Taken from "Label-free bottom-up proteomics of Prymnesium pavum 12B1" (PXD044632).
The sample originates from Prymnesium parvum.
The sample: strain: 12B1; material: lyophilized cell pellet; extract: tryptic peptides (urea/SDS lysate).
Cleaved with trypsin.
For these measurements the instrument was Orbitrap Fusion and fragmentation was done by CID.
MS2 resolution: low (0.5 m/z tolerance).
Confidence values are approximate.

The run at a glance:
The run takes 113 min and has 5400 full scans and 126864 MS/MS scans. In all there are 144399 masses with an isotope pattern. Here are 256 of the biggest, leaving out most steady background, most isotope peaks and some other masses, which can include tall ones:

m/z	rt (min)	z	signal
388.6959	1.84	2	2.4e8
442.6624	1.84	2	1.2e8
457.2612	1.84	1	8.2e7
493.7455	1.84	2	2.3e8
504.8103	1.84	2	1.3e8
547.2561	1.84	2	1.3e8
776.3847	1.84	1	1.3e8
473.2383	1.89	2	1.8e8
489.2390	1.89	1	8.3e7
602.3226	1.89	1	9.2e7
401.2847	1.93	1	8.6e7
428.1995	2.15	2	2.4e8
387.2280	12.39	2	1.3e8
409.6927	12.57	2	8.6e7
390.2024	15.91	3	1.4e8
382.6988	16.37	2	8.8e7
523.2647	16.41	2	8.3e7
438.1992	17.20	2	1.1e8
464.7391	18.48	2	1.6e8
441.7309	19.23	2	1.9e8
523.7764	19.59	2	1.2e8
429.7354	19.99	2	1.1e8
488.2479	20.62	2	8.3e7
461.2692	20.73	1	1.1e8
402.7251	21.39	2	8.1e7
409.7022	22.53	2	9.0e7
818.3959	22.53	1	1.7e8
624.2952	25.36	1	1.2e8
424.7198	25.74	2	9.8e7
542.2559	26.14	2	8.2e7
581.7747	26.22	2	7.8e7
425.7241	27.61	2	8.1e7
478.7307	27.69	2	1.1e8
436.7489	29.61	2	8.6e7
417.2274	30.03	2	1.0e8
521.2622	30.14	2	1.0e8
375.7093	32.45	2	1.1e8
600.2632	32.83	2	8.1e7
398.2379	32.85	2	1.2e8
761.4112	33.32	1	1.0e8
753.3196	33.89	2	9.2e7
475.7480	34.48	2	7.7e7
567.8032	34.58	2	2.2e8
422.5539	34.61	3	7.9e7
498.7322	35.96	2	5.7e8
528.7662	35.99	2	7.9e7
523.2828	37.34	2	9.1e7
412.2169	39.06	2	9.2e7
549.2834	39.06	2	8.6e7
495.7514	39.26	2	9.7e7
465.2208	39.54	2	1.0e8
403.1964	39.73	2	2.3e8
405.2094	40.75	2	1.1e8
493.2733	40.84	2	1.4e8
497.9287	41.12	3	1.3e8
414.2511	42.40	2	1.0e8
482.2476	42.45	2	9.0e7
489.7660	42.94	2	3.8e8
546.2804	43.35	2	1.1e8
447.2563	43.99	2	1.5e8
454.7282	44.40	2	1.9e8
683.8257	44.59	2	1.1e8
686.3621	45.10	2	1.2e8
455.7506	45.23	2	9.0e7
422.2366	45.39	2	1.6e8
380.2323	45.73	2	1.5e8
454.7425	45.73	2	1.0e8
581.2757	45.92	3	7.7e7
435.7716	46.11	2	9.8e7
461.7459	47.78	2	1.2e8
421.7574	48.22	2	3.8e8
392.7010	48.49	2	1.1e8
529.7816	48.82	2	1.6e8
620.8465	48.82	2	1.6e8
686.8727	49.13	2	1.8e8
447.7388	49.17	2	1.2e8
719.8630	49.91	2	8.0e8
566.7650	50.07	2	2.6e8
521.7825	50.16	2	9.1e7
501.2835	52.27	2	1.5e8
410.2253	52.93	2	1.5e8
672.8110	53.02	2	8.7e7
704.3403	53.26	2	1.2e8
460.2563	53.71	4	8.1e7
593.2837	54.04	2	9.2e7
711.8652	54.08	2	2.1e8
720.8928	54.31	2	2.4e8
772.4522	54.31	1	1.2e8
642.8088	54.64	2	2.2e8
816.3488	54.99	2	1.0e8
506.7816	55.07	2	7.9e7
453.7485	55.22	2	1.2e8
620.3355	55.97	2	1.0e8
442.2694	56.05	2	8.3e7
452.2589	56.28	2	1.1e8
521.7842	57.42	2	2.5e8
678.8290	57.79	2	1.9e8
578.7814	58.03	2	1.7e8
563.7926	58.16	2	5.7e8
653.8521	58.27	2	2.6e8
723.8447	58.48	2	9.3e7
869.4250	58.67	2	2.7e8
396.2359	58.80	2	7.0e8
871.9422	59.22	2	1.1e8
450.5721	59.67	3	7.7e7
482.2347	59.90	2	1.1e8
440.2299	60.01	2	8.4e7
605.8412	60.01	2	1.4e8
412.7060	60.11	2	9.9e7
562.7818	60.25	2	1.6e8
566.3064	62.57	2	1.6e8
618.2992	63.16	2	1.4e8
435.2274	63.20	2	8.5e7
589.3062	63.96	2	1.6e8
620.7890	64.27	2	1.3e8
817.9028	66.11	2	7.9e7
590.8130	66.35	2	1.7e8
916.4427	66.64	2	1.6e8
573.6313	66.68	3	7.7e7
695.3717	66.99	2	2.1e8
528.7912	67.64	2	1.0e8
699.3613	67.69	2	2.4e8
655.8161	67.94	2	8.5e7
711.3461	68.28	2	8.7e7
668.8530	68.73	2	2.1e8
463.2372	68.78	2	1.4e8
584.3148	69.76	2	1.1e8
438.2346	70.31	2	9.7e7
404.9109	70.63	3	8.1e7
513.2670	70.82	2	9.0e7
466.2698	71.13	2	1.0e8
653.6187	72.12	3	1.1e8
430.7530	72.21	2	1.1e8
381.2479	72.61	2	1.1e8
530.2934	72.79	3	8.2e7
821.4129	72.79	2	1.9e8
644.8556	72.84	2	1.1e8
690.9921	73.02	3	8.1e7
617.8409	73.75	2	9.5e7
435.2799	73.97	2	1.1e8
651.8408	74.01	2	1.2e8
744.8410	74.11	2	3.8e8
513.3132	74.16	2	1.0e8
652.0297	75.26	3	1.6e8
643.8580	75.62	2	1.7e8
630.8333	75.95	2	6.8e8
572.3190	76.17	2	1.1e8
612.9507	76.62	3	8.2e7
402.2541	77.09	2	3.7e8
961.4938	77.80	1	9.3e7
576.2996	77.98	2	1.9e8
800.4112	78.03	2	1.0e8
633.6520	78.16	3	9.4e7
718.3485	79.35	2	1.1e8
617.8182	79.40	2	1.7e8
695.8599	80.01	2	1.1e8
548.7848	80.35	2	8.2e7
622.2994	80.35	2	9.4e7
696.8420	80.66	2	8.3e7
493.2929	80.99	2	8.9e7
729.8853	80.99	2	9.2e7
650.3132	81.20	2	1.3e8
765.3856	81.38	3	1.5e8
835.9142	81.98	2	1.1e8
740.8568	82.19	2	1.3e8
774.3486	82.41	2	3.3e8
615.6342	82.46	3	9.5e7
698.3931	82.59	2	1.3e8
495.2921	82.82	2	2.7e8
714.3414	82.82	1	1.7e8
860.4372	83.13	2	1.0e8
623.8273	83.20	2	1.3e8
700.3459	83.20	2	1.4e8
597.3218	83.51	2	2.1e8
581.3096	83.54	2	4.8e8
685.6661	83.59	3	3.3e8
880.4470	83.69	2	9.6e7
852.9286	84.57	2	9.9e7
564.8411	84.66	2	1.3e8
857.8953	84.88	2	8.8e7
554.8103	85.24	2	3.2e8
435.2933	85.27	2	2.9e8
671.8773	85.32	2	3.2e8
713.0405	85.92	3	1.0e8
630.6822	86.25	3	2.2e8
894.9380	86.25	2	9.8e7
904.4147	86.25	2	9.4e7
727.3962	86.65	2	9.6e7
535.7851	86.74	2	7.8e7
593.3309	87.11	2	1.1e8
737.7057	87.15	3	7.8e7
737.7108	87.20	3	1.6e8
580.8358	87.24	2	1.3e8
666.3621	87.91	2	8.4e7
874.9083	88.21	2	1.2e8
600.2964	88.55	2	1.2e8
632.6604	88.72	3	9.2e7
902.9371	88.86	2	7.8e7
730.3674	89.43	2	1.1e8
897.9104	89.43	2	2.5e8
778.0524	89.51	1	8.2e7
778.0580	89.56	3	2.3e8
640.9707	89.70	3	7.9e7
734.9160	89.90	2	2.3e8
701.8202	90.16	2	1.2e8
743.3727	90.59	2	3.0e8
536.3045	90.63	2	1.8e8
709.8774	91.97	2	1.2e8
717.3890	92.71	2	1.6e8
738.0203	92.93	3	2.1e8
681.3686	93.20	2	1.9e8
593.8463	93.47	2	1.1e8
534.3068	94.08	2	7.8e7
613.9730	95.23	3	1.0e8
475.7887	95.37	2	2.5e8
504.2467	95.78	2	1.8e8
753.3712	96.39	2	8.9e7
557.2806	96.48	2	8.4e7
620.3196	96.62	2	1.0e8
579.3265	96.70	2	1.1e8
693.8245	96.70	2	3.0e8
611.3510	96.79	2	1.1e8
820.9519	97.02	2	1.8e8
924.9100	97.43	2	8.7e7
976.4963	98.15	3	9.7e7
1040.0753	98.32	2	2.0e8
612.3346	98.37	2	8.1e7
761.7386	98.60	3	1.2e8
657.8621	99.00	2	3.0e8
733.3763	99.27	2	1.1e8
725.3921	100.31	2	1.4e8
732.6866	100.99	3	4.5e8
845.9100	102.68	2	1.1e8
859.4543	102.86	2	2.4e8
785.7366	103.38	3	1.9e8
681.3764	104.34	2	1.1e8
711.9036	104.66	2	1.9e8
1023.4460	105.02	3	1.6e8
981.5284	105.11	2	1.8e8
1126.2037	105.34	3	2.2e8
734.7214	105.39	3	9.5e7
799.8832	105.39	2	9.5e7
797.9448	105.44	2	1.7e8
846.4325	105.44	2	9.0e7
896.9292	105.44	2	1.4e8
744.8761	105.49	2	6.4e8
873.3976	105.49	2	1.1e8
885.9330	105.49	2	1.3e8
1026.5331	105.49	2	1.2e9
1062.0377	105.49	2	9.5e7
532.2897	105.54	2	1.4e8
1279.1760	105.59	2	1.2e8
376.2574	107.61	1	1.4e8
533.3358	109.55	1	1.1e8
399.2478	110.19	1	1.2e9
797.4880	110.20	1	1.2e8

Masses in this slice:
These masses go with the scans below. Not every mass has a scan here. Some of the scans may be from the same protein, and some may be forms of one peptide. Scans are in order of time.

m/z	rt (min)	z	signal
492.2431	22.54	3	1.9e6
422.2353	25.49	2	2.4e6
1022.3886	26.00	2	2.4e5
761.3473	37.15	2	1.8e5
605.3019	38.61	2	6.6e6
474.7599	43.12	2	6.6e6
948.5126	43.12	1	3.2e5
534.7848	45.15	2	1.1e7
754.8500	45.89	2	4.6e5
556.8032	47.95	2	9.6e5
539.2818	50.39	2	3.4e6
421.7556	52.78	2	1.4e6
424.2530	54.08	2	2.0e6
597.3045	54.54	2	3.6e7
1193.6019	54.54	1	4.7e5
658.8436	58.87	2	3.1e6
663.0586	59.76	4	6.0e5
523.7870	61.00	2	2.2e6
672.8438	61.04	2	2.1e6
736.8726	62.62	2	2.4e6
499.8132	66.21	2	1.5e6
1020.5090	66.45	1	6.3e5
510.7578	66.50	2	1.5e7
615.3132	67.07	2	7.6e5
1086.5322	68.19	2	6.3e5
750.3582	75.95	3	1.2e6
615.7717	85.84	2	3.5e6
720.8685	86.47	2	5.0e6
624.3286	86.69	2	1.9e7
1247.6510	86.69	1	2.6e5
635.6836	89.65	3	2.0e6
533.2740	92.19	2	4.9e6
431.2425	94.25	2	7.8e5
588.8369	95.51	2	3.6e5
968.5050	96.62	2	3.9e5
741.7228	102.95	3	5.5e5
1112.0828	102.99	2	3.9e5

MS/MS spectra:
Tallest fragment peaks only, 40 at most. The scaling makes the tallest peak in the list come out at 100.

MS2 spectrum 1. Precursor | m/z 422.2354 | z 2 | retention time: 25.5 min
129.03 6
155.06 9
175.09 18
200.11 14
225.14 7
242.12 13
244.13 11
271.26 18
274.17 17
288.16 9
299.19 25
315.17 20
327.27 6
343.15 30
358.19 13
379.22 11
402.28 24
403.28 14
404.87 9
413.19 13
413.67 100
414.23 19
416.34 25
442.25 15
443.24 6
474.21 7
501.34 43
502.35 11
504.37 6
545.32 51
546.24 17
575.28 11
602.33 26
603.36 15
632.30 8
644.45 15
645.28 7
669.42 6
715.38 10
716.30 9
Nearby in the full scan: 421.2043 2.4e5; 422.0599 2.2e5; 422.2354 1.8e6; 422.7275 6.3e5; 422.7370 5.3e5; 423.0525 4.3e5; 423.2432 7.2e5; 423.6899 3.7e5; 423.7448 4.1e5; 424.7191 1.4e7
Peak labels:
| m/z | ion |
|---|---|
| 129.03 | b2 |
| 175.09 | y1 |
| 244.13 | b3 |
| 274.17 | y2 |
| 315.17 | a4 |
| 343.15 | b4 |
| 358.19 | y6++ |
| 402.28 | y3 |
| 413.67 | precursor-H2O++ |
| 442.25 | b5 |
| 443.24 | b5 iso1 |
| 501.34 | y4 |
| 502.35 | y4 iso1 |
| 669.42 | b7 |
| 715.38 | y6 |
Proposed sequence: AGDVVQVR
P(correct): 95%
From: RNA helicase (AB1Y20_002376, A0AB34JBI8)

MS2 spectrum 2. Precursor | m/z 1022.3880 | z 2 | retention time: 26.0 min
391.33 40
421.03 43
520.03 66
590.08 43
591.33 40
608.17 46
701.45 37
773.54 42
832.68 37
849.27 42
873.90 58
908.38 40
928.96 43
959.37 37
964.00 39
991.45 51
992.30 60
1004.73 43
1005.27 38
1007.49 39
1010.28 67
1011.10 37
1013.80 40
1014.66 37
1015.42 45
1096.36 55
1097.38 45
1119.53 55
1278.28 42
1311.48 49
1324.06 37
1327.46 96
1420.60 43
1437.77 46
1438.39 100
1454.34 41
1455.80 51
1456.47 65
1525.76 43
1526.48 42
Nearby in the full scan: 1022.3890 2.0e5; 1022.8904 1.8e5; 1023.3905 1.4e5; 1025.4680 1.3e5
Peak labels:
| m/z | ion |
|---|---|
| 391.33 | y3 |
| 520.03 | y4 |
| 590.08 | b5 |
| 849.27 | y7 |
| 1096.36 | y9 |
| 1097.38 | y9 iso1 |
| 1454.34 | y12 |
| 1525.76 | y13 |
Proposed sequence: MVQC[Carbamidomethyl]AQDDSC[Carbamidomethyl]NQSEESR
P(correct): 90%
From: RNA helicase (AB1Y20_002376, A0AB34JBI8)

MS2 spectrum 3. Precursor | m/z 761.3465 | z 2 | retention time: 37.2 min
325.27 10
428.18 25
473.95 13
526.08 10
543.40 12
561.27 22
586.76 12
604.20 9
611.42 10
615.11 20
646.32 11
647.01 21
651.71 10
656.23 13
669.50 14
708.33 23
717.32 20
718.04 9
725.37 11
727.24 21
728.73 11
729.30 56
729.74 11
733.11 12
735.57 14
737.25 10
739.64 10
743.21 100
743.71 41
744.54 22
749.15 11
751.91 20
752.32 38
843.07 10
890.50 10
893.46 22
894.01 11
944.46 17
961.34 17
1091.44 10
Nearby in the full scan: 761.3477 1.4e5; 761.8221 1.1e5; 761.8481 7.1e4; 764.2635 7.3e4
Peak labels:
| m/z | ion |
|---|---|
| 473.95 | y4 |
| 561.27 | y5 |
| 647.01 | y13++ |
| 749.15 | y7 |
| 752.32 | precursor-H2O++ |
| 893.46 | y9 |
| 961.34 | b10 |
| 1091.44 | y11-NH3 |
Proposed sequence: QTLASQGSGMSPSDR
P(correct): 90%
From: Guanylate cyclase domain-containing protein (AB1Y20_013451, A0AB34IFW4)

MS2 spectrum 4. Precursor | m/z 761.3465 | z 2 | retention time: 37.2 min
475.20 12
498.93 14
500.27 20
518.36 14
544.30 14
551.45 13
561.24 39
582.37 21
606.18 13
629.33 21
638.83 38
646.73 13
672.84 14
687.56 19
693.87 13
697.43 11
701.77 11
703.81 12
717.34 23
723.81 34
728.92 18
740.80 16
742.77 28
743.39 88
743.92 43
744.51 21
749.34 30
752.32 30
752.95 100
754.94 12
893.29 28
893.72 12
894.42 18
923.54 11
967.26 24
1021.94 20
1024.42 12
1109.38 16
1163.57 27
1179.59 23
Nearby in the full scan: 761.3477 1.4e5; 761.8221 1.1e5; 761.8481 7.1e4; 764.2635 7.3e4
The same precursor as scan 3 and at about the same time. Recurring here: scan 3's y5, y7, y9 and y13++.
Peak labels:
| m/z | ion |
|---|---|
| 561.24 | y5 |
| 629.33 | b6 |
| 646.73 | y13++ |
| 697.43 | y14++ |
| 749.34 | y7 |
| 752.32 | precursor-H2O++ |
| 893.29 | y9 |
| 1179.59 | y12 |
Proposed sequence: QTLASQGSGMSPSDR
P(correct): 90%
From: Guanylate cyclase domain-containing protein (AB1Y20_013451, A0AB34IFW4)

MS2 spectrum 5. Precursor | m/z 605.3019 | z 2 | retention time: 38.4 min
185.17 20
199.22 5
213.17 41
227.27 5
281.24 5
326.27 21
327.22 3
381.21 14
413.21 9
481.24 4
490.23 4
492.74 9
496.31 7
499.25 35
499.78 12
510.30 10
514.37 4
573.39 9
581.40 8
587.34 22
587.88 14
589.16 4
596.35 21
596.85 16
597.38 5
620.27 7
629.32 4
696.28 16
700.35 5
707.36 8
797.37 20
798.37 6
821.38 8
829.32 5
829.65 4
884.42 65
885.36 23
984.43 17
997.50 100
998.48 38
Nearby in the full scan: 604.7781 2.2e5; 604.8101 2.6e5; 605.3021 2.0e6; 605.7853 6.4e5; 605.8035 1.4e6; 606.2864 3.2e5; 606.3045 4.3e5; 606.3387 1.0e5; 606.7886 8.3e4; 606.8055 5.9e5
Peak labels:
| m/z | ion |
|---|---|
| 185.17 | a2 |
| 213.17 | b2 |
| 326.27 | b3 |
| 381.21 | y3 |
| 413.21 | b4 |
| 490.23 | y9-H2O++ |
| 496.31 | b5-H2O |
| 499.25 | y9++ |
| 510.30 | y4 |
| 514.37 | b5 |
| 581.40 | y5 |
| 596.35 | precursor-H2O++ |
| 629.32 | b6 |
| 696.28 | y6 |
| 700.35 | b7 |
| 797.37 | y7 |
| 798.37 | y7 iso1 |
| 829.32 | b8 |
| 884.42 | y8 |
| 885.36 | y8 iso1 |
| 997.50 | y9 |
| 998.48 | y9 iso1 |
Proposed sequence: VIISTDAESM[Oxidation]K
P(correct): 99%
From: Enoyl reductase (ER) domain-containing protein (AB1Y20_020016, A0AB34JWU6)

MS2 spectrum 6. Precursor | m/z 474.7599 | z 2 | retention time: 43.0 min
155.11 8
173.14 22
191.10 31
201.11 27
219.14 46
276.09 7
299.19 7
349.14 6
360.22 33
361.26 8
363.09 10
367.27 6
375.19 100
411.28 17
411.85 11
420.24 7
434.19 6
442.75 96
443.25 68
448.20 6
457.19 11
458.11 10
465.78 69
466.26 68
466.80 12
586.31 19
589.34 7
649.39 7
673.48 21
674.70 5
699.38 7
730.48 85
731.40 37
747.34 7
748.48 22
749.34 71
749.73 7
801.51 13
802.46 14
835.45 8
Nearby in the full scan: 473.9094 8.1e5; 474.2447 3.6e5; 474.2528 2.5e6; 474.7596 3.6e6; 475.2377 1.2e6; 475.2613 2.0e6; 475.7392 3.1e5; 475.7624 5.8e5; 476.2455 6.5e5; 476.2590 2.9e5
Peak labels:
| m/z | ion |
|---|---|
| 191.10 | a2 |
| 201.11 | b2-H2O |
| 219.14 | b2 |
| 276.09 | b3 |
| 360.22 | y4 |
| 361.26 | y4 iso1 |
| 363.09 | b4 |
| 448.20 | a5 |
| 465.78 | precursor-H2O++ |
| 586.31 | y6 |
| 589.34 | b6 |
| 673.48 | y7 |
| 730.48 | y8 |
| 731.40 | y8 iso1 |
| 801.51 | y9 |
| 802.46 | b9 |
Proposed sequence: M[Oxidation]AGSLIGGVK
P(correct): 99%
From: Enoyl reductase (ER) domain-containing protein (AB1Y20_020016, A0AB34JWU6)

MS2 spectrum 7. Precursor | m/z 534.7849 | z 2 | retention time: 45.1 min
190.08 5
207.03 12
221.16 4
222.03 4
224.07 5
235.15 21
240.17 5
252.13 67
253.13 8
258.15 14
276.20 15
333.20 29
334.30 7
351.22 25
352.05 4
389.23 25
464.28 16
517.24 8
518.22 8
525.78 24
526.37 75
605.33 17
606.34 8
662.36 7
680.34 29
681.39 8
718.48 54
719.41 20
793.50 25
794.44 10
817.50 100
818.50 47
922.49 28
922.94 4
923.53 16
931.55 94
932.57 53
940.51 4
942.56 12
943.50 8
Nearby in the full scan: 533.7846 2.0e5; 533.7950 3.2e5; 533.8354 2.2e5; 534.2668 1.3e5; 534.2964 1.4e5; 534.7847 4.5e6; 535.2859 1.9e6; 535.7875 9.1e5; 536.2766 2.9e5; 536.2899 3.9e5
Peak labels:
| m/z | ion |
|---|---|
| 224.07 | a2 |
| 235.15 | b2-NH3 |
| 252.13 | b2 |
| 258.15 | y2-H2O |
| 276.20 | y2 |
| 333.20 | b3-H2O |
| 351.22 | b3 |
| 352.05 | b3 iso1 |
| 389.23 | y3 |
| 464.28 | b4 |
| 525.78 | precursor-H2O++ |
| 605.33 | y5 |
| 606.34 | y5 iso1 |
| 662.36 | b6-H2O |
| 680.34 | b6 |
| 681.39 | b6 iso1 |
| 718.48 | y6 |
| 719.41 | y6 iso1 |
| 793.50 | b7 |
| 794.44 | b7 iso1 |
| 817.50 | y7 |
| 818.50 | y7 iso1 |
| 922.49 | b8 |
| 931.55 | y8 |
| 932.57 | y8 iso1 |
Proposed sequence: HNVLSEIEK
P(correct): 99%
From: Enoyl reductase (ER) domain-containing protein (AB1Y20_020016, A0AB34JWU6)

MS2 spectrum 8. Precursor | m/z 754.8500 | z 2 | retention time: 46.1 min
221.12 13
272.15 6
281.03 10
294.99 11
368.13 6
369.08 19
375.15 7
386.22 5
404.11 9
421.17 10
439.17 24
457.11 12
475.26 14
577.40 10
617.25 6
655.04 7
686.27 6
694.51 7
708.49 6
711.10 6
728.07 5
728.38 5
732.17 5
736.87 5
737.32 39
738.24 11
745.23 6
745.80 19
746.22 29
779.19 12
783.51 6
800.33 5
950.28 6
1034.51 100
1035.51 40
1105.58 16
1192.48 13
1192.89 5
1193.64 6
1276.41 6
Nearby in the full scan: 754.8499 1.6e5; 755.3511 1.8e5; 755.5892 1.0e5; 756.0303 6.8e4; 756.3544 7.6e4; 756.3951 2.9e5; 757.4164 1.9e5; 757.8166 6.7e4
Peak labels:
| m/z | ion |
|---|---|
| 375.15 | y3 |
| 386.22 | b5-H2O |
| 404.11 | b5 |
| 457.11 | b6-H2O |
| 475.26 | b6 |
| 577.40 | y5 |
| 686.27 | a9 |
| 745.80 | precursor-H2O++ |
| 1034.51 | y10 |
| 1035.51 | y10 iso1 |
| 1105.58 | y11 |
| 1192.48 | y12 |
Proposed sequence: STGASAPAAAM[Oxidation]DSSLR
P(correct): 85%
From: Peptidase S59 domain-containing protein (AB1Y20_002790, A0AB34JCT1)

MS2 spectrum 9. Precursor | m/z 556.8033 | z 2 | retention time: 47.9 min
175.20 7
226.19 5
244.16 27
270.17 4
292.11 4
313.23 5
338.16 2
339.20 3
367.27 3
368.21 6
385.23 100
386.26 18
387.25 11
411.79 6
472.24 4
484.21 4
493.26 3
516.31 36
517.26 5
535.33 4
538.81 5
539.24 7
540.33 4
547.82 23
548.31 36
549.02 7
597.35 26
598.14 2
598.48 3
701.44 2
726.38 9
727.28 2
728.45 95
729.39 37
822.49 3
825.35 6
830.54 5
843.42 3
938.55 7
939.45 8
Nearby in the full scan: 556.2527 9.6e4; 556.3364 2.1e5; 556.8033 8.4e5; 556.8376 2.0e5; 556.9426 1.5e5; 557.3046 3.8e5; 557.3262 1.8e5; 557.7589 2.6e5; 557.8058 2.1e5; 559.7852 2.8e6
Peak labels:
| m/z | ion |
|---|---|
| 175.20 | y1 |
| 367.27 | b3-H2O |
| 368.21 | b3-NH3 |
| 385.23 | b3 |
| 386.26 | b3 iso1 |
| 387.25 | y3 |
| 516.31 | y4 |
| 517.26 | y4 iso1 |
| 547.82 | precursor-H2O++ |
| 597.35 | b5 |
| 726.38 | b6 |
| 727.28 | b6 iso1 |
| 728.45 | y6 |
| 729.39 | y6 iso1 |
| 843.42 | y7 |
| 939.45 | y8-NH3 |
Proposed sequence: RLDPDEVIR
P(correct): 99%
From: RNA helicase (AB1Y20_002376, A0AB34JBI8)

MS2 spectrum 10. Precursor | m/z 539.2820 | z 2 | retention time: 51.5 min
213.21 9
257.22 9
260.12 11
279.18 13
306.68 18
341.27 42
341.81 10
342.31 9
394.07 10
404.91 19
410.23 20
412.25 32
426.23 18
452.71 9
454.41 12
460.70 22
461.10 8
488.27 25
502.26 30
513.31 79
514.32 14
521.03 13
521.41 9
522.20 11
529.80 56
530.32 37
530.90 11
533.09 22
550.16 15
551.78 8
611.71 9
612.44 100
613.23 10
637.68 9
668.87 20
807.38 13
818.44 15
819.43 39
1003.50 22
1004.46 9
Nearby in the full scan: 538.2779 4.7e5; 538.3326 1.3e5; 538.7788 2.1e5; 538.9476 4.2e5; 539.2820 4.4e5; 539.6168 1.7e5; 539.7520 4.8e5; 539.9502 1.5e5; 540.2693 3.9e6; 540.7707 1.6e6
Peak labels: nothing assigned
Proposed sequence: unassigned

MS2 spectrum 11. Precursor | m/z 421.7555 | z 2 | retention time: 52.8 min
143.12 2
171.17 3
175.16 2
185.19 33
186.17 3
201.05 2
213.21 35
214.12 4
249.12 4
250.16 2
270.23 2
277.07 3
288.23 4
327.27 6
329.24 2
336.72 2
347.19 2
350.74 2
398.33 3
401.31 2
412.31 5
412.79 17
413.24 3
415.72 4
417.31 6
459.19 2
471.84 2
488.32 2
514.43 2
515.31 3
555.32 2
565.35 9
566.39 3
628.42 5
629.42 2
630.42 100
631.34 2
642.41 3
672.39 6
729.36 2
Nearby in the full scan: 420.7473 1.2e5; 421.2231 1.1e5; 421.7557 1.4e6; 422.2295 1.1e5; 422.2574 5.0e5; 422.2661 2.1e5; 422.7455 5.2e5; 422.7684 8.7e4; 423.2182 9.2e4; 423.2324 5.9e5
Peak labels:
| m/z | ion |
|---|---|
| 175.16 | y1 |
| 185.19 | a2 |
| 213.21 | b2 |
| 288.23 | y2 |
| 327.27 | b4 |
| 398.33 | a5 |
| 412.79 | precursor-H2O++ |
| 417.31 | y3 |
| 630.42 | y6 |
| 631.34 | y6 iso1 |
Proposed sequence: LVGGVELR
P(correct): 99%
From: EF-hand domain-containing protein (AB1Y20_019805, A0AB34JS15)

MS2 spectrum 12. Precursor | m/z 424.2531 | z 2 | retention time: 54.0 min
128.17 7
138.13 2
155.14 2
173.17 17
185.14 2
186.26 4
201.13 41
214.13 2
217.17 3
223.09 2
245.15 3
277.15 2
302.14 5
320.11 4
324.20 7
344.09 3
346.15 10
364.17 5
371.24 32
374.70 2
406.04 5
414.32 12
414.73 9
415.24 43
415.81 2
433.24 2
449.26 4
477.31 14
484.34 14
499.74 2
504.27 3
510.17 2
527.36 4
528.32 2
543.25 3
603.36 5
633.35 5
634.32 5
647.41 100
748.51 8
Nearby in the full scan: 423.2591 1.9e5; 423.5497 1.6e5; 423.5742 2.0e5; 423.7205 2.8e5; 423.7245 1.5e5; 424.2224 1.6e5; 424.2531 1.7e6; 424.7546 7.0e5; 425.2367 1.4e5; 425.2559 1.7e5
Peak labels:
| m/z | ion |
|---|---|
| 173.17 | a2 |
| 201.13 | b2 |
| 324.20 | y5++ |
| 346.15 | b3-H2O |
| 364.17 | b3 |
| 371.24 | y3 |
| 374.70 | y6++ |
| 415.24 | precursor-H2O++ |
| 449.26 | a4 |
| 477.31 | b4 |
| 484.34 | y4 |
| 647.41 | y5 |
| 748.51 | y6 |
Proposed sequence: VTYLPVR
P(correct): 95%
From: cysteine desulfurase (AB1Y20_008632, A0AB34IS35)

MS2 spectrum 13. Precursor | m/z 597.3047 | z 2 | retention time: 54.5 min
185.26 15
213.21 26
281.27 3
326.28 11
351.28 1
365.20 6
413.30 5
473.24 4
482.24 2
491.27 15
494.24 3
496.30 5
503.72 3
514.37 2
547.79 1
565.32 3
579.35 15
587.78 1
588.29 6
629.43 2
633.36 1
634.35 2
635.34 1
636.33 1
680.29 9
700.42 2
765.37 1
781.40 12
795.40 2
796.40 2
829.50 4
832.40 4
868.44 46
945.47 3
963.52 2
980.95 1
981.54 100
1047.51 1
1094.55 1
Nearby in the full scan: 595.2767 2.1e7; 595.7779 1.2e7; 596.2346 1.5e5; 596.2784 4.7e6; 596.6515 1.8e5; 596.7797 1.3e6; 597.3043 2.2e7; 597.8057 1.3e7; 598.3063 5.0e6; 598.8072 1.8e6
Compared with scan 5, this peptide measures about 15.99 Da lighter. The peaks in common include that scan's b2, b3, b4, b5, b6, b7 and b8. Shifted by that mass: that scan's y3 to 365.20, y4 to 494.24, y5 to 565.32, y6 to 680.29, y7 to 781.40.
Peak labels:
| m/z | ion |
|---|---|
| 185.26 | a2 |
| 213.21 | b2 |
| 326.28 | b3 |
| 365.20 | y3 |
| 413.30 | b4 |
| 491.27 | y9++ |
| 494.24 | y4 |
| 496.30 | b5-H2O |
| 514.37 | b5 |
| 565.32 | y5 |
| 588.29 | precursor-H2O++ |
| 629.43 | b6 |
| 680.29 | y6 |
| 700.42 | b7 |
| 781.40 | y7 |
| 829.50 | b8 |
| 868.44 | y8 |
| 963.52 | y9-H2O |
| 981.54 | y9 |
| 1047.51 | b10 |
Proposed sequence: VIISTDAESMK
P(correct): 99%
From: Enoyl reductase (ER) domain-containing protein (AB1Y20_020016, A0AB34JWU6)

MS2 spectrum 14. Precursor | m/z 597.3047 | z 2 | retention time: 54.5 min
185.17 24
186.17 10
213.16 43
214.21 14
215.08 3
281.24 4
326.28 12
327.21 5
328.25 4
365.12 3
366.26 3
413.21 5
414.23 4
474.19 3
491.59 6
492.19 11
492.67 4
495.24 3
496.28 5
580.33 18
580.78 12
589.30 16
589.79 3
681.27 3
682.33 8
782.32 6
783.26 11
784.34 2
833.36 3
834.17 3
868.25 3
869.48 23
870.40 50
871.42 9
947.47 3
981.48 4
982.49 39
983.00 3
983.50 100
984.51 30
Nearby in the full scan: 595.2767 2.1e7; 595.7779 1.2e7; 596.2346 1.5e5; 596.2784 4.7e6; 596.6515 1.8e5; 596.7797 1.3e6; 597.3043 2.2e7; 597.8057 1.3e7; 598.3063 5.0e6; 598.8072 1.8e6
The same precursor as scan 13 and at about the same time. Shared peaks include scan 13's b2, b3, b4, y3, y8 and y9.
Peak labels:
| m/z | ion |
|---|---|
| 185.17 | a2 |
| 213.16 | b2 |
| 326.28 | b3 |
| 365.12 | y3 |
| 413.21 | b4 |
| 496.28 | b5-H2O |
| 682.33 | b7-H2O |
| 868.25 | y8 |
| 981.48 | y9 |
Proposed sequence: VIISTDAESMK
P(correct): 90%
From: Enoyl reductase (ER) domain-containing protein (AB1Y20_020016, A0AB34JWU6)

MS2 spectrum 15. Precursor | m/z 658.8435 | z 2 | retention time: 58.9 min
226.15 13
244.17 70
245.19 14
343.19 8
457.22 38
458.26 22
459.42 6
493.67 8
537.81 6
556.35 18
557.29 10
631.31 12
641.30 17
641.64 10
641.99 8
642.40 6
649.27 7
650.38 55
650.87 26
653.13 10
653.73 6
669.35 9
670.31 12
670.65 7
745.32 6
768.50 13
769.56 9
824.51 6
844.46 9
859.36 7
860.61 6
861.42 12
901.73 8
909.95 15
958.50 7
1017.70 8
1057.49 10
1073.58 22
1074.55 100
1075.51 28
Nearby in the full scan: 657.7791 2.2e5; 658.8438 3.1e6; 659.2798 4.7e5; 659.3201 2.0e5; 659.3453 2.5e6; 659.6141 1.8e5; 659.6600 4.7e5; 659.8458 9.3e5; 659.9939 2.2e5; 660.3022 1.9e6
Peak labels:
| m/z | ion |
|---|---|
| 226.15 | y2-H2O or b2-H2O |
| 244.17 | y2 |
| 343.19 | y3 |
| 457.22 | y5 |
| 556.35 | y6 |
| 631.31 | b6-NH3 |
| 669.35 | y7 |
| 768.50 | y8 |
| 1073.58 | y11 or b11 |
Proposed sequence: NEGTM[Oxidation]VLVGGVPK
P(correct): 99%
From: Enoyl reductase (ER) domain-containing protein (AB1Y20_020016, A0AB34JWU6)

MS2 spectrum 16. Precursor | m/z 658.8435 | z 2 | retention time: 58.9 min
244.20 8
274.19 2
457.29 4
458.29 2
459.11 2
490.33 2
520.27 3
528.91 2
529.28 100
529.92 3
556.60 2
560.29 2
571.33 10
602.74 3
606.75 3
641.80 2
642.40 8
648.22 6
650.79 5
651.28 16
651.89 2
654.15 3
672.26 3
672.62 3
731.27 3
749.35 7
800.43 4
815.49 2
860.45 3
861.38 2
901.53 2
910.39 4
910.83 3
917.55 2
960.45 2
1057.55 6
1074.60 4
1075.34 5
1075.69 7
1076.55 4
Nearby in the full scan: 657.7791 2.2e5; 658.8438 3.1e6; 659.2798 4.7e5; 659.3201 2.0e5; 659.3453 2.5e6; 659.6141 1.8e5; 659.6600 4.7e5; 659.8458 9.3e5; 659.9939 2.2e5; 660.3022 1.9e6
Peak labels:
| m/z | ion |
|---|---|
| 244.20 | y2 or b2 |
| 457.29 | y5 |
| 648.22 | b6 |
| 860.45 | b8 |
| 917.55 | b9 |
Proposed sequence: NEGTM[Oxidation]VLVGGVPK
P(correct): 90%
From: Enoyl reductase (ER) domain-containing protein (AB1Y20_020016, A0AB34JWU6)

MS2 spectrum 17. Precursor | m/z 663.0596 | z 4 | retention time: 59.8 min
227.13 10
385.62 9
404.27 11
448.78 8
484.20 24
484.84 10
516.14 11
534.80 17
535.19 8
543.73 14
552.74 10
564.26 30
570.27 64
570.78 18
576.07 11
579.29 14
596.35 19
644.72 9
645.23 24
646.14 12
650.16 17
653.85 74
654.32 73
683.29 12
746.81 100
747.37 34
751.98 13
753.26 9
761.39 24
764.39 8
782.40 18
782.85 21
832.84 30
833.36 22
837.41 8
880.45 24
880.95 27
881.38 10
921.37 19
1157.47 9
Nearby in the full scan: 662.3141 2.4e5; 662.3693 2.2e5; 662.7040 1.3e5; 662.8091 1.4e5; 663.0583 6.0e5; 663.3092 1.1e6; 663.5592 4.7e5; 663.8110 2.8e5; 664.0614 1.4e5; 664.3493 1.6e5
Peak labels:
| m/z | ion |
|---|---|
| 552.74 | y10++ |
| 570.27 | b13-H2O++ |
| 579.29 | b13++ or y16+++ |
| 596.35 | y11++ |
| 653.85 | y12++ |
| 683.29 | b7 |
| 746.81 | y13++ |
| 753.26 | b8-NH3 |
| 764.39 | b16-H2O++ |
| 782.85 | y14++ |
| 832.84 | y15++ |
| 833.36 | y7 |
| 1157.47 | b13 |
Proposed sequence: QTTPSPASGSATAWDSSPSAEALHHR
P(correct): 90%
From: RNA helicase (AB1Y20_002376, A0AB34JBI8)

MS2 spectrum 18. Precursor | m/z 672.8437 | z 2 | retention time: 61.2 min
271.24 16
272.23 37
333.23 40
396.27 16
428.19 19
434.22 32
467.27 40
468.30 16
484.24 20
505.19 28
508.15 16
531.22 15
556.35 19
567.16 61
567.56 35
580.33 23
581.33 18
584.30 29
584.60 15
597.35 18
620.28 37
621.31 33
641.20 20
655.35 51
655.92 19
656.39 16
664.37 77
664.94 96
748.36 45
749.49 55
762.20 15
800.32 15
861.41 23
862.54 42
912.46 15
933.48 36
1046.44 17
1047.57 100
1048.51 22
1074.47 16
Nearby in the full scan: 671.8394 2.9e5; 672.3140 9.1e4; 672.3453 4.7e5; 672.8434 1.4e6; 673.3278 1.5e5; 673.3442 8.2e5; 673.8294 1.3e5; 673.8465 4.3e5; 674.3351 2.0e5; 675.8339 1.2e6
Peak labels:
| m/z | ion |
|---|---|
| 271.24 | a4 |
| 333.23 | y3 |
| 396.27 | b5-NH3 |
| 434.22 | y4 |
| 484.24 | b6 |
| 505.19 | y5 |
| 580.33 | b7-NH3 or y11++ |
| 597.35 | b7 |
| 620.28 | y6 |
| 748.36 | y7 |
| 861.41 | y8 |
| 1046.44 | y10 |
Proposed sequence: GAGINALQDATGTR
P(correct): 99%
From: K Homology domain-containing protein (AB1Y20_010444, A0AB34IRI1)

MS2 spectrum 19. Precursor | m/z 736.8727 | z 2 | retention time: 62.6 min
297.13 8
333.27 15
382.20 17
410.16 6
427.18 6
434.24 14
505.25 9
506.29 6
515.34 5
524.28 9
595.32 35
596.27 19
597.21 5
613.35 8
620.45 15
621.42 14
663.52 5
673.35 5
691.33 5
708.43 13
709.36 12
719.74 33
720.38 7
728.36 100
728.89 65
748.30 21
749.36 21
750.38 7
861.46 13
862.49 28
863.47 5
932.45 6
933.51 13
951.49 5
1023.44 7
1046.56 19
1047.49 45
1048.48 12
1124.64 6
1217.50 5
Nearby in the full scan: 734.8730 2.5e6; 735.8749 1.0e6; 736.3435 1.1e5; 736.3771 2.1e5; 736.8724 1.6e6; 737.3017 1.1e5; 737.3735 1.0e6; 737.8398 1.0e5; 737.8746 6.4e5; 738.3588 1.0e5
Relative to scan 18, this peptide measures about 128.06 Da heavier. Recurring here: scan 18's y3, y4, y5, y6, y7, y8 and y10.
Peak labels:
| m/z | ion |
|---|---|
| 297.13 | b4-NH3 |
| 333.27 | y3 |
| 410.16 | b5-NH3 |
| 427.18 | b5 |
| 434.24 | y4 |
| 505.25 | y5 |
| 524.28 | b6-NH3 |
| 595.32 | b7-NH3 |
| 620.45 | y6 |
| 708.43 | b8-NH3 |
| 728.36 | precursor-H2O++ |
| 748.30 | y7 |
| 861.46 | y8 |
| 932.45 | y9 |
| 951.49 | b10-NH3 |
| 1046.56 | y10 |
Proposed sequence: QGAGINALQDATGTR
P(correct): 99%
From: K Homology domain-containing protein (AB1Y20_010444, A0AB34IRI1)

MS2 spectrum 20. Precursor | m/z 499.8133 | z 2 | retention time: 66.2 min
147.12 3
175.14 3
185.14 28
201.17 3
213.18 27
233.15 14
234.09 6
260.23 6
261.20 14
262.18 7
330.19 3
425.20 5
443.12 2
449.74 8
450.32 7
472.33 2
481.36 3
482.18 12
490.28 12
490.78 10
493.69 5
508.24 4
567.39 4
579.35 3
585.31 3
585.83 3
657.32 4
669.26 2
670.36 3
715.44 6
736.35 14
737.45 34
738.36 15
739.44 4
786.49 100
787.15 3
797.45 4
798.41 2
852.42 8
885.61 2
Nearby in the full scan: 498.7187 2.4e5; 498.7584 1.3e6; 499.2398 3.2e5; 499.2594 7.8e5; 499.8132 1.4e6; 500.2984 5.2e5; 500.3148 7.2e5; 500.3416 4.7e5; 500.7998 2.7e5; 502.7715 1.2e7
Peak labels:
| m/z | ion |
|---|---|
| 147.12 | y1 |
| 185.14 | a2 |
| 213.18 | b2 |
| 260.23 | y2 |
| 472.33 | y4 |
| 490.78 | precursor-H2O++ |
| 715.44 | y6 |
| 739.44 | b7 |
| 786.49 | y7 |
| 852.42 | b8 |
| 885.61 | y8 |
Proposed sequence: LVADQVLIK
P(correct): 99%
From: RNA helicase (AB1Y20_002376, A0AB34JBI8)

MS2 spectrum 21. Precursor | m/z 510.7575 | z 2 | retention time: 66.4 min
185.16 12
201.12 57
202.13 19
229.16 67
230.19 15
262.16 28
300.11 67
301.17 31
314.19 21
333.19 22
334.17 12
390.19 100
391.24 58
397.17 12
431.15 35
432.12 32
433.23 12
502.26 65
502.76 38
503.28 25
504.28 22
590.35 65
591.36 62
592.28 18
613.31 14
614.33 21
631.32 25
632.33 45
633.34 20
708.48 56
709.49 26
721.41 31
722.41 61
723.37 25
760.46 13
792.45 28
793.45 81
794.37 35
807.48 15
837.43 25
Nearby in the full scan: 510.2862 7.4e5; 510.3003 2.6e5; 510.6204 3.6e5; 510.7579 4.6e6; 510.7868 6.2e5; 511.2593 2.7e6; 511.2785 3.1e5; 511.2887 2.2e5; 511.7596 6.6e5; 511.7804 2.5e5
Peak labels:
| m/z | ion |
|---|---|
| 201.12 | a2 |
| 229.16 | b2 |
| 262.16 | y2 |
| 300.11 | b3 |
| 333.19 | y3 |
| 390.19 | y4 |
| 397.17 | y8++ |
| 431.15 | b4 |
| 503.28 | y5 |
| 590.35 | y6 |
| 613.31 | b6-H2O |
| 631.32 | b6 |
| 721.41 | y7 |
| 792.45 | y8 |
Proposed sequence: DLAMSLGASR
P(correct): 99%
From: Enoyl reductase (ER) domain-containing protein (AB1Y20_020016, A0AB34JWU6)

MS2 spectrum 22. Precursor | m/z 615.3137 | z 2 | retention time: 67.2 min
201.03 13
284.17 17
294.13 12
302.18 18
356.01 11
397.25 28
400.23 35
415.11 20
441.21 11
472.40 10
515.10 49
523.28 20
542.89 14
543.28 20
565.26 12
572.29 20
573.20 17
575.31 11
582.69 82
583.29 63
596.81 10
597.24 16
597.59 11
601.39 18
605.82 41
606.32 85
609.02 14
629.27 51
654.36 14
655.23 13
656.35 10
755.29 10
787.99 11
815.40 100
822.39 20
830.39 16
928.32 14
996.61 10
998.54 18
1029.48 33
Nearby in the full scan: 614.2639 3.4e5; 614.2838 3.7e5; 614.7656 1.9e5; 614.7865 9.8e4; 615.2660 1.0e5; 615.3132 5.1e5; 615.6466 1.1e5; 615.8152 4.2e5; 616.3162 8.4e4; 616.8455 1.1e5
Peak labels:
| m/z | ion |
|---|---|
| 201.03 | b2 |
| 284.17 | b3-H2O |
| 302.18 | b3 |
| 397.25 | b4-H2O |
| 400.23 | y3 |
| 415.11 | b4 |
| 515.10 | y4 or y9++ |
| 565.26 | y10++ |
| 572.29 | y5 |
| 583.29 | b5-H2O |
| 601.39 | b5 |
| 606.32 | precursor-H2O++ |
| 629.27 | y6 |
| 815.40 | y7 |
| 830.39 | b8 |
| 928.32 | y8 |
| 1029.48 | y9 |
Proposed sequence: TVTIWGGDPQR
P(correct): 99%
From: K Homology domain-containing protein (AB1Y20_010444, A0AB34IRI1)

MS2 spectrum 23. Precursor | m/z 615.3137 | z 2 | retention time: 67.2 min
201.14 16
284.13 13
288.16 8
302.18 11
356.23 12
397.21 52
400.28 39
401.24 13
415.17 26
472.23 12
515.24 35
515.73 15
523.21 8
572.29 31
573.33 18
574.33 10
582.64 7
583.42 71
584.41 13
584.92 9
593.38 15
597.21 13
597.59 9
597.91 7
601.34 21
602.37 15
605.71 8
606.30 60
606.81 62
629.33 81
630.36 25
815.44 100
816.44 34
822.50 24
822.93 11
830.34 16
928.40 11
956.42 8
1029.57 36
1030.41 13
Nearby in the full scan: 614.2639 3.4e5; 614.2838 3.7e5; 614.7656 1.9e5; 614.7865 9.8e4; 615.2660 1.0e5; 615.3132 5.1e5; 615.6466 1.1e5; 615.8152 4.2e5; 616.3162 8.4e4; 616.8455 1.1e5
Same precursor as scan 22 and at about the same time. Shared peaks include that scan's b5, b8, y3, y5, y6, y7, y8 and y9.
Peak labels:
| m/z | ion |
|---|---|
| 201.14 | b2 |
| 284.13 | b3-H2O |
| 302.18 | b3 |
| 397.21 | b4-H2O |
| 400.28 | y3 |
| 401.24 | y3 iso1 |
| 415.17 | b4 |
| 515.24 | y4 |
| 515.73 | y9++ |
| 572.29 | y5 |
| 583.42 | b5-H2O |
| 584.41 | b5-H2O iso1 |
| 601.34 | b5 |
| 606.30 | precursor-H2O++ |
| 629.33 | y6 |
| 630.36 | y6 iso1 |
| 815.44 | y7 |
| 816.44 | y7 iso1 |
| 830.34 | b8 |
| 928.40 | y8 |
| 1029.57 | y9 |
| 1030.41 | y9 iso1 |
Proposed sequence: TVTIWGGDPQR
P(correct): 99%
From: K Homology domain-containing protein (AB1Y20_010444, A0AB34IRI1)

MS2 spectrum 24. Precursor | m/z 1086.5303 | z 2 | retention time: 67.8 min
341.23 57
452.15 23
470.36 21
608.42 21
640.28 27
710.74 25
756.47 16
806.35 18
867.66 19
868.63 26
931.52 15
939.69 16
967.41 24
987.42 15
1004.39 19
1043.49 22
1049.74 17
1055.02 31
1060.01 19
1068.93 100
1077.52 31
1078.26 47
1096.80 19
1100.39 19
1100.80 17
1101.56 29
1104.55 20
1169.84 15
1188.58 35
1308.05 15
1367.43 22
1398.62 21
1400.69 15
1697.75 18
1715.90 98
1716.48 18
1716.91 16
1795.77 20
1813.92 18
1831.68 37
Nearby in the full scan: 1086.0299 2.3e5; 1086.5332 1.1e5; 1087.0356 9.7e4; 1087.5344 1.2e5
Peak labels: nothing assigned
Proposed sequence: no reliable match

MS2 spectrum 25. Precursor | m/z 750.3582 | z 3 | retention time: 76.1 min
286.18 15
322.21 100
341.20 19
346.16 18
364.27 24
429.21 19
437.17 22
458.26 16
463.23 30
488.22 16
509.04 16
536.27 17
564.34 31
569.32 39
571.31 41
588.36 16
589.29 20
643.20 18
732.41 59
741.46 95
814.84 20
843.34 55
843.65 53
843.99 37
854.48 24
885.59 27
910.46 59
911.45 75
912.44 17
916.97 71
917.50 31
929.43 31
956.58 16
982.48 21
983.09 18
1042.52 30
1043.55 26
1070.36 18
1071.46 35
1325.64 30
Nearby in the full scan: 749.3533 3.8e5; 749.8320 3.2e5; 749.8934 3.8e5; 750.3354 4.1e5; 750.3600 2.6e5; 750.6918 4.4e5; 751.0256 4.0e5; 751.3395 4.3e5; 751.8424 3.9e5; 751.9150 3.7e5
Peak labels:
| m/z | ion |
|---|---|
| 286.18 | b3 |
| 463.23 | y9++ |
| 536.27 | a5 |
| 564.34 | b5 |
| 588.36 | y6 |
| 814.84 | y16++ |
| 843.34 | y17++ |
| 916.97 | y18++ |
| 982.48 | y19++ |
Proposed sequence: LGDMFGETSSVEATHVAPTATK
P(correct): 90%
From: Peptidase S59 domain-containing protein (AB1Y20_002790, A0AB34JCT1)

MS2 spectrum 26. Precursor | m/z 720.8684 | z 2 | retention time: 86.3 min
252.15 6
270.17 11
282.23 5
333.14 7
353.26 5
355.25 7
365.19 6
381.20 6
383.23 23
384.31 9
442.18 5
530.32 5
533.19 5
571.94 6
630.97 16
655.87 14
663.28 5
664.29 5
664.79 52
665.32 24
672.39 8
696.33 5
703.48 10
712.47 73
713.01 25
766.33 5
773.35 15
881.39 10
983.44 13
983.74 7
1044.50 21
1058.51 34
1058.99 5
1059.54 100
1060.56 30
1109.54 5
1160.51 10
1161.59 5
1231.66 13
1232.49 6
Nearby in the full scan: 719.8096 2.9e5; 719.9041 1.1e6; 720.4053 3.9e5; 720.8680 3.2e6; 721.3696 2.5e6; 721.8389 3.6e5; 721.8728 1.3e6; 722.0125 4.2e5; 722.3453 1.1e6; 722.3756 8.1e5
Peak labels:
| m/z | ion |
|---|---|
| 282.23 | b3 |
| 333.14 | y2 |
| 355.25 | a4 |
| 365.19 | b4-H2O |
| 381.20 | y6++ |
| 383.23 | b4 |
| 533.19 | y4 |
| 663.28 | b7-NH3 |
| 664.79 | y12++ |
| 1058.51 | y9 |
Proposed sequence: IPATPEAVEEAWK
P(correct): 99%
From: Enoyl reductase (ER) domain-containing protein (AB1Y20_020016, A0AB34JWU6)

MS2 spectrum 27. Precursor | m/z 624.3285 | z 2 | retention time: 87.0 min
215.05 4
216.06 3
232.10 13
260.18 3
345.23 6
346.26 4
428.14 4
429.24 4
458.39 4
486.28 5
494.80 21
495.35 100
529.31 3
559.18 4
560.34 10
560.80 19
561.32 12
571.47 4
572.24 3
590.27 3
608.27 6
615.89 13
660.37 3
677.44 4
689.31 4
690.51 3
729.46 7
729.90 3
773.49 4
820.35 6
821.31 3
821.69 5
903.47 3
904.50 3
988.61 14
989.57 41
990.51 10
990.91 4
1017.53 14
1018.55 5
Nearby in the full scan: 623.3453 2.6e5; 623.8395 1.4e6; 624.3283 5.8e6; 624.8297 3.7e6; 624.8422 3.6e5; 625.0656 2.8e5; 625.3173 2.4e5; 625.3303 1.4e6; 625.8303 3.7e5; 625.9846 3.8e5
Peak labels:
| m/z | ion |
|---|---|
| 215.05 | y2-NH3 |
| 232.10 | y2 or a3 |
| 260.18 | b3 |
| 345.23 | y3 |
| 428.14 | b5 |
| 458.39 | y4 |
| 494.80 | y10++ |
| 529.31 | y5 |
| 560.80 | y11++ |
| 820.35 | y8 |
| 821.31 | y8 iso1 |
| 903.47 | b10 |
| 988.61 | y10 |
Proposed sequence: GAMPAGSFALIGR
P(correct): 99%
From: Enoyl reductase (ER) domain-containing protein (AB1Y20_020016, A0AB34JWU6)

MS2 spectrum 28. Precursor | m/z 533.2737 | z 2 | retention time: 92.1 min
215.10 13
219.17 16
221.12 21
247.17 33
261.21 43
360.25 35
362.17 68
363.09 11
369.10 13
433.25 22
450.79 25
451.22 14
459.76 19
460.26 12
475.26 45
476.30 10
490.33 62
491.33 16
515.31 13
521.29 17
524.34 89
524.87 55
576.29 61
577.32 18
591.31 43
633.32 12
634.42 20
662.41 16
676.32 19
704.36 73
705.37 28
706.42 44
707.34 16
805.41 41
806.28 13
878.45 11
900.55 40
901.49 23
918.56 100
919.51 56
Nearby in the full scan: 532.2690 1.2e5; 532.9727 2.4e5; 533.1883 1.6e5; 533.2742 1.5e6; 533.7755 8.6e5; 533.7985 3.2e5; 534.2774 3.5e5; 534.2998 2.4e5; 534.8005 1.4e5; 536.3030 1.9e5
Peak labels:
| m/z | ion |
|---|---|
| 219.17 | a2 |
| 247.17 | b2 |
| 261.21 | y2 |
| 360.25 | b3 |
| 362.17 | y3 |
| 363.09 | y3 iso1 |
| 433.25 | y4 |
| 475.26 | b4 |
| 476.30 | b4 iso1 |
| 490.33 | y5 |
| 491.33 | y5 iso1 |
| 524.34 | precursor-H2O++ |
| 576.29 | b5 |
| 577.32 | b5 iso1 |
| 591.31 | y6 |
| 633.32 | b6 |
| 704.36 | b7 |
| 705.37 | b7 iso1 |
| 706.42 | y7 |
| 707.34 | y7 iso1 |
| 805.41 | b8 |
| 806.28 | b8 iso1 |
| 900.55 | b9-H2O |
| 901.49 | b9-H2O iso1 |
| 918.56 | y9 or b9 |
Proposed sequence: FVIDTGATLE
P(correct): 75%
Also possible: VFIDTGATLE 20%
The peaks leave doubt about the order of one residue pair.
From: Enoyl reductase (ER) domain-containing protein (AB1Y20_020016, A0AB34JWU6), if the peptide is right

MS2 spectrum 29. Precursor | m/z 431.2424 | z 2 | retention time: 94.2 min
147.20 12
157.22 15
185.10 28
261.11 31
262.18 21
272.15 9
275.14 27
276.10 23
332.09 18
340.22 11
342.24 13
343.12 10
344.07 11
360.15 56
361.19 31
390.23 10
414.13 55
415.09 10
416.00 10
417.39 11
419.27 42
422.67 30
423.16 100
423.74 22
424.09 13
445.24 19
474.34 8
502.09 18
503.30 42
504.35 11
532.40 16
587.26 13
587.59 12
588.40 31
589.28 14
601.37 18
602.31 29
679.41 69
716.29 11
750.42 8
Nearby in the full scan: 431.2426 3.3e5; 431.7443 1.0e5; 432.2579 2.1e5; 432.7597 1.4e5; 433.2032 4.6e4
Peak labels: nothing assigned
Proposed sequence: unidentified

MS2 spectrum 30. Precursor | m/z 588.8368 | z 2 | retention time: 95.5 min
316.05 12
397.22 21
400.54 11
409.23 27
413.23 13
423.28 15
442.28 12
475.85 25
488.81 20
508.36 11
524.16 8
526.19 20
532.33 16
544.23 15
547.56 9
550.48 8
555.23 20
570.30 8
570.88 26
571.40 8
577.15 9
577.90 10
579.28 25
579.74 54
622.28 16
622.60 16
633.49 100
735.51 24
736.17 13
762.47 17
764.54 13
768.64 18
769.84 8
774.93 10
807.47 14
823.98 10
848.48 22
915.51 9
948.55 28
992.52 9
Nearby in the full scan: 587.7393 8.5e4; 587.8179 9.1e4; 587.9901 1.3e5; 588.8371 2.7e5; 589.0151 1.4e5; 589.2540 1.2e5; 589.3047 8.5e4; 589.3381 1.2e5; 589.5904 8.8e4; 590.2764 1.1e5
Peak labels:
| m/z | ion |
|---|---|
| 409.23 | y3 |
| 442.28 | b4 |
| 488.81 | y8++ |
| 508.36 | y4 |
| 532.33 | y9++ |
| 555.23 | b5 |
| 579.74 | precursor-H2O++ |
| 622.28 | y5 |
| 735.51 | y6 |
| 768.64 | b7 |
| 769.84 | b7 iso1 |
| 848.48 | y7 |
| 915.51 | b8 |
Proposed sequence: LSQLLNVFSR
P(correct): 99%
From: Uncharacterized protein (AB1Y20_015446, A0AB34K1F9)

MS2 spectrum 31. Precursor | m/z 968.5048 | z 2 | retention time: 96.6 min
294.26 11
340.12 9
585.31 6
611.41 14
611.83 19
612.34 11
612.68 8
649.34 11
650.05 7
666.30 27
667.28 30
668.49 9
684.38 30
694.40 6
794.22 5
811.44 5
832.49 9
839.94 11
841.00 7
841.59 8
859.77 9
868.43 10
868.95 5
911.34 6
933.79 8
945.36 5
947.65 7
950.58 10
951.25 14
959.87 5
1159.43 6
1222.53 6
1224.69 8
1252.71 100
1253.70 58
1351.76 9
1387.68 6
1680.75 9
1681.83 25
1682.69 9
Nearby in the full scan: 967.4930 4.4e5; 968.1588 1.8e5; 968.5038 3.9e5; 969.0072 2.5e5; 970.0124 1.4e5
Peak labels:
| m/z | ion |
|---|---|
| 585.31 | b6 |
| 666.30 | b7-H2O |
| 667.28 | b7-NH3 |
| 684.38 | b7 |
| 911.34 | y18++ |
| 945.36 | y9 |
| 1252.71 | y12 |
| 1253.70 | y12 iso1 |
| 1351.76 | y13 |
Proposed sequence: NLQTGAVPPIDDAEGIIGR
P(correct): 60%
From: Thioesterase domain-containing protein (AB1Y20_006629, A0AB34IYX9), if the peptide is right

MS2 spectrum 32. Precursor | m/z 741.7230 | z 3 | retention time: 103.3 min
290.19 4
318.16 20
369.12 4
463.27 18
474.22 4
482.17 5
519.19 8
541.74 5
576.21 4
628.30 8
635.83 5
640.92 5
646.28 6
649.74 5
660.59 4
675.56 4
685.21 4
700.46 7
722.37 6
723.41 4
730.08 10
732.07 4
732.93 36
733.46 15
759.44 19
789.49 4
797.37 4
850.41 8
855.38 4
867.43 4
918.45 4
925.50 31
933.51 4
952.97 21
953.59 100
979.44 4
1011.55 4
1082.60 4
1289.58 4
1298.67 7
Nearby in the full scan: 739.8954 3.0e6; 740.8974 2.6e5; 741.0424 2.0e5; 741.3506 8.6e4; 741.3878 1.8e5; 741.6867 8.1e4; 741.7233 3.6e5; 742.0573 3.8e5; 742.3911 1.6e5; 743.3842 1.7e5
Peak labels:
| m/z | ion |
|---|---|
| 463.27 | y8++ |
| 541.74 | b10++ |
| 628.30 | b6-H2O or y11++ |
| 640.92 | b12-H2O++ |
| 646.28 | b6 |
| 675.56 | y12-H2O++ |
| 700.46 | y6 |
| 732.93 | y13++ |
| 759.44 | b7 |
| 789.49 | y14++ |
| 867.43 | b16++ |
| 925.50 | y8 |
| 1082.60 | b10 |
| 1298.67 | b12 |
Proposed sequence: TTMPSQIPLLSEPQPIESVR
P(correct): 90%
From: RNA helicase (AB1Y20_002376, A0AB34JBI8)

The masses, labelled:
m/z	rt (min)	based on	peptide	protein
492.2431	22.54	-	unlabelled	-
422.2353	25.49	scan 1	AGDVVQVR	RNA helicase (A0AB34JBI8)
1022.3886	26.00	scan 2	MVQC[Carbamidomethyl]AQDDSC[Carbamidomethyl]NQSEESR	RNA helicase (A0AB34JBI8)
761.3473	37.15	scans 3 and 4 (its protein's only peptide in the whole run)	QTLASQGSGMSPSDR	Guanylate cyclase domain-containing protein (A0AB34IFW4) (rests on one peptide)
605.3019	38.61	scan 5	VIISTDAESM[Oxidation]K	Enoyl reductase (ER) domain-containing protein (A0AB34JWU6)
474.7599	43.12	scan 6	M[Oxidation]AGSLIGGVK	Enoyl reductase (ER) domain-containing protein (A0AB34JWU6)
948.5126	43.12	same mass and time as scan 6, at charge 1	M[Oxidation]AGSLIGGVK	Enoyl reductase (ER) domain-containing protein (A0AB34JWU6)
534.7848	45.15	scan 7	HNVLSEIEK	Enoyl reductase (ER) domain-containing protein (A0AB34JWU6)
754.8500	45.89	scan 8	STGASAPAAAM[Oxidation]DSSLR	Peptidase S59 domain-containing protein (A0AB34JCT1)
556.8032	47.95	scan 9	RLDPDEVIR	RNA helicase (A0AB34JBI8)
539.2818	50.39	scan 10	unlabelled	-
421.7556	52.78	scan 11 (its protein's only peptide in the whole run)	LVGGVELR	EF-hand domain-containing protein (A0AB34JS15) (rests on one peptide)
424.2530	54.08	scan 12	VTYLPVR	cysteine desulfurase (A0AB34IS35)
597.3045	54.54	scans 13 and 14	VIISTDAESMK	Enoyl reductase (ER) domain-containing protein (A0AB34JWU6)
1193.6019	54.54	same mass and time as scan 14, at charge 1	VIISTDAESMK	Enoyl reductase (ER) domain-containing protein (A0AB34JWU6)
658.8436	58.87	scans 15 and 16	NEGTM[Oxidation]VLVGGVPK	Enoyl reductase (ER) domain-containing protein (A0AB34JWU6)
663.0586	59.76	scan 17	QTTPSPASGSATAWDSSPSAEALHHR	RNA helicase (A0AB34JBI8)
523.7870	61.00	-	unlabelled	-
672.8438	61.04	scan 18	GAGINALQDATGTR	K Homology domain-containing protein (A0AB34IRI1)
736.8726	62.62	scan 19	QGAGINALQDATGTR	K Homology domain-containing protein (A0AB34IRI1)
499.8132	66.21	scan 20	LVADQVLIK	RNA helicase (A0AB34JBI8)
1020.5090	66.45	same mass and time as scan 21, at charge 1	DLAMSLGASR	Enoyl reductase (ER) domain-containing protein (A0AB34JWU6)
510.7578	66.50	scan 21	DLAMSLGASR	Enoyl reductase (ER) domain-containing protein (A0AB34JWU6)
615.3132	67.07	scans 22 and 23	TVTIWGGDPQR	K Homology domain-containing protein (A0AB34IRI1)
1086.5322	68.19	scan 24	unlabelled	-
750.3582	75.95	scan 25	LGDMFGETSSVEATHVAPTATK	Peptidase S59 domain-containing protein (A0AB34JCT1)
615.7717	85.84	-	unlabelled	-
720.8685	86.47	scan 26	IPATPEAVEEAWK	Enoyl reductase (ER) domain-containing protein (A0AB34JWU6)
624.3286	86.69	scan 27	GAMPAGSFALIGR	Enoyl reductase (ER) domain-containing protein (A0AB34JWU6)
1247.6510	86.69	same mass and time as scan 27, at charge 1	GAMPAGSFALIGR	Enoyl reductase (ER) domain-containing protein (A0AB34JWU6)
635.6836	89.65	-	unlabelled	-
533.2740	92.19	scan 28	FVIDTGATLE (uncertain)	Enoyl reductase (ER) domain-containing protein (A0AB34JWU6), if the peptide is right
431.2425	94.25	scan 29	unlabelled	-
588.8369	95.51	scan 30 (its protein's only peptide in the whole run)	LSQLLNVFSR	Uncharacterized protein (A0AB34K1F9) (rests on one peptide)
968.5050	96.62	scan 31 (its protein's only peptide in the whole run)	NLQTGAVPPIDDAEGIIGR (uncertain)	Thioesterase domain-containing protein (A0AB34IYX9), if the peptide is right (rests on one peptide)
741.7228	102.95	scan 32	TTMPSQIPLLSEPQPIESVR	RNA helicase (A0AB34JBI8)
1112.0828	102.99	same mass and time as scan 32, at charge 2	TTMPSQIPLLSEPQPIESVR	RNA helicase (A0AB34JBI8)

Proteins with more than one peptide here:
- Scans 1, 2, 9, 17, 20 and 32: 6 peptides of RNA helicase (AB1Y20_002376, A0AB34JBI8). These scans cover residues 23-48, 231-239, 289-305, 915-931 and 1136-1155 of its 1274 residues.
- Scans 5, 6, 7, 13, 14, 15, 16, 21, 26 and 27: 7 peptides of Enoyl reductase (ER) domain-containing protein (AB1Y20_020016, A0AB34JWU6). These scans cover residues 218-238, 266-291, 295-304 and 316-337 of its 357 residues. Scan 28 may belong here too.
- Scans 8 and 25: 2 peptides of Peptidase S59 domain-containing protein (AB1Y20_002790, A0AB34JCT1). These scans cover residues 656-671 and 725-746 of its 1006 residues.
- Scans 18, 19, 22 and 23: 3 peptides of K Homology domain-containing protein (AB1Y20_010444, A0AB34IRI1). These scans cover residues 24-37, 234-248 and 395-405 of its 461 residues.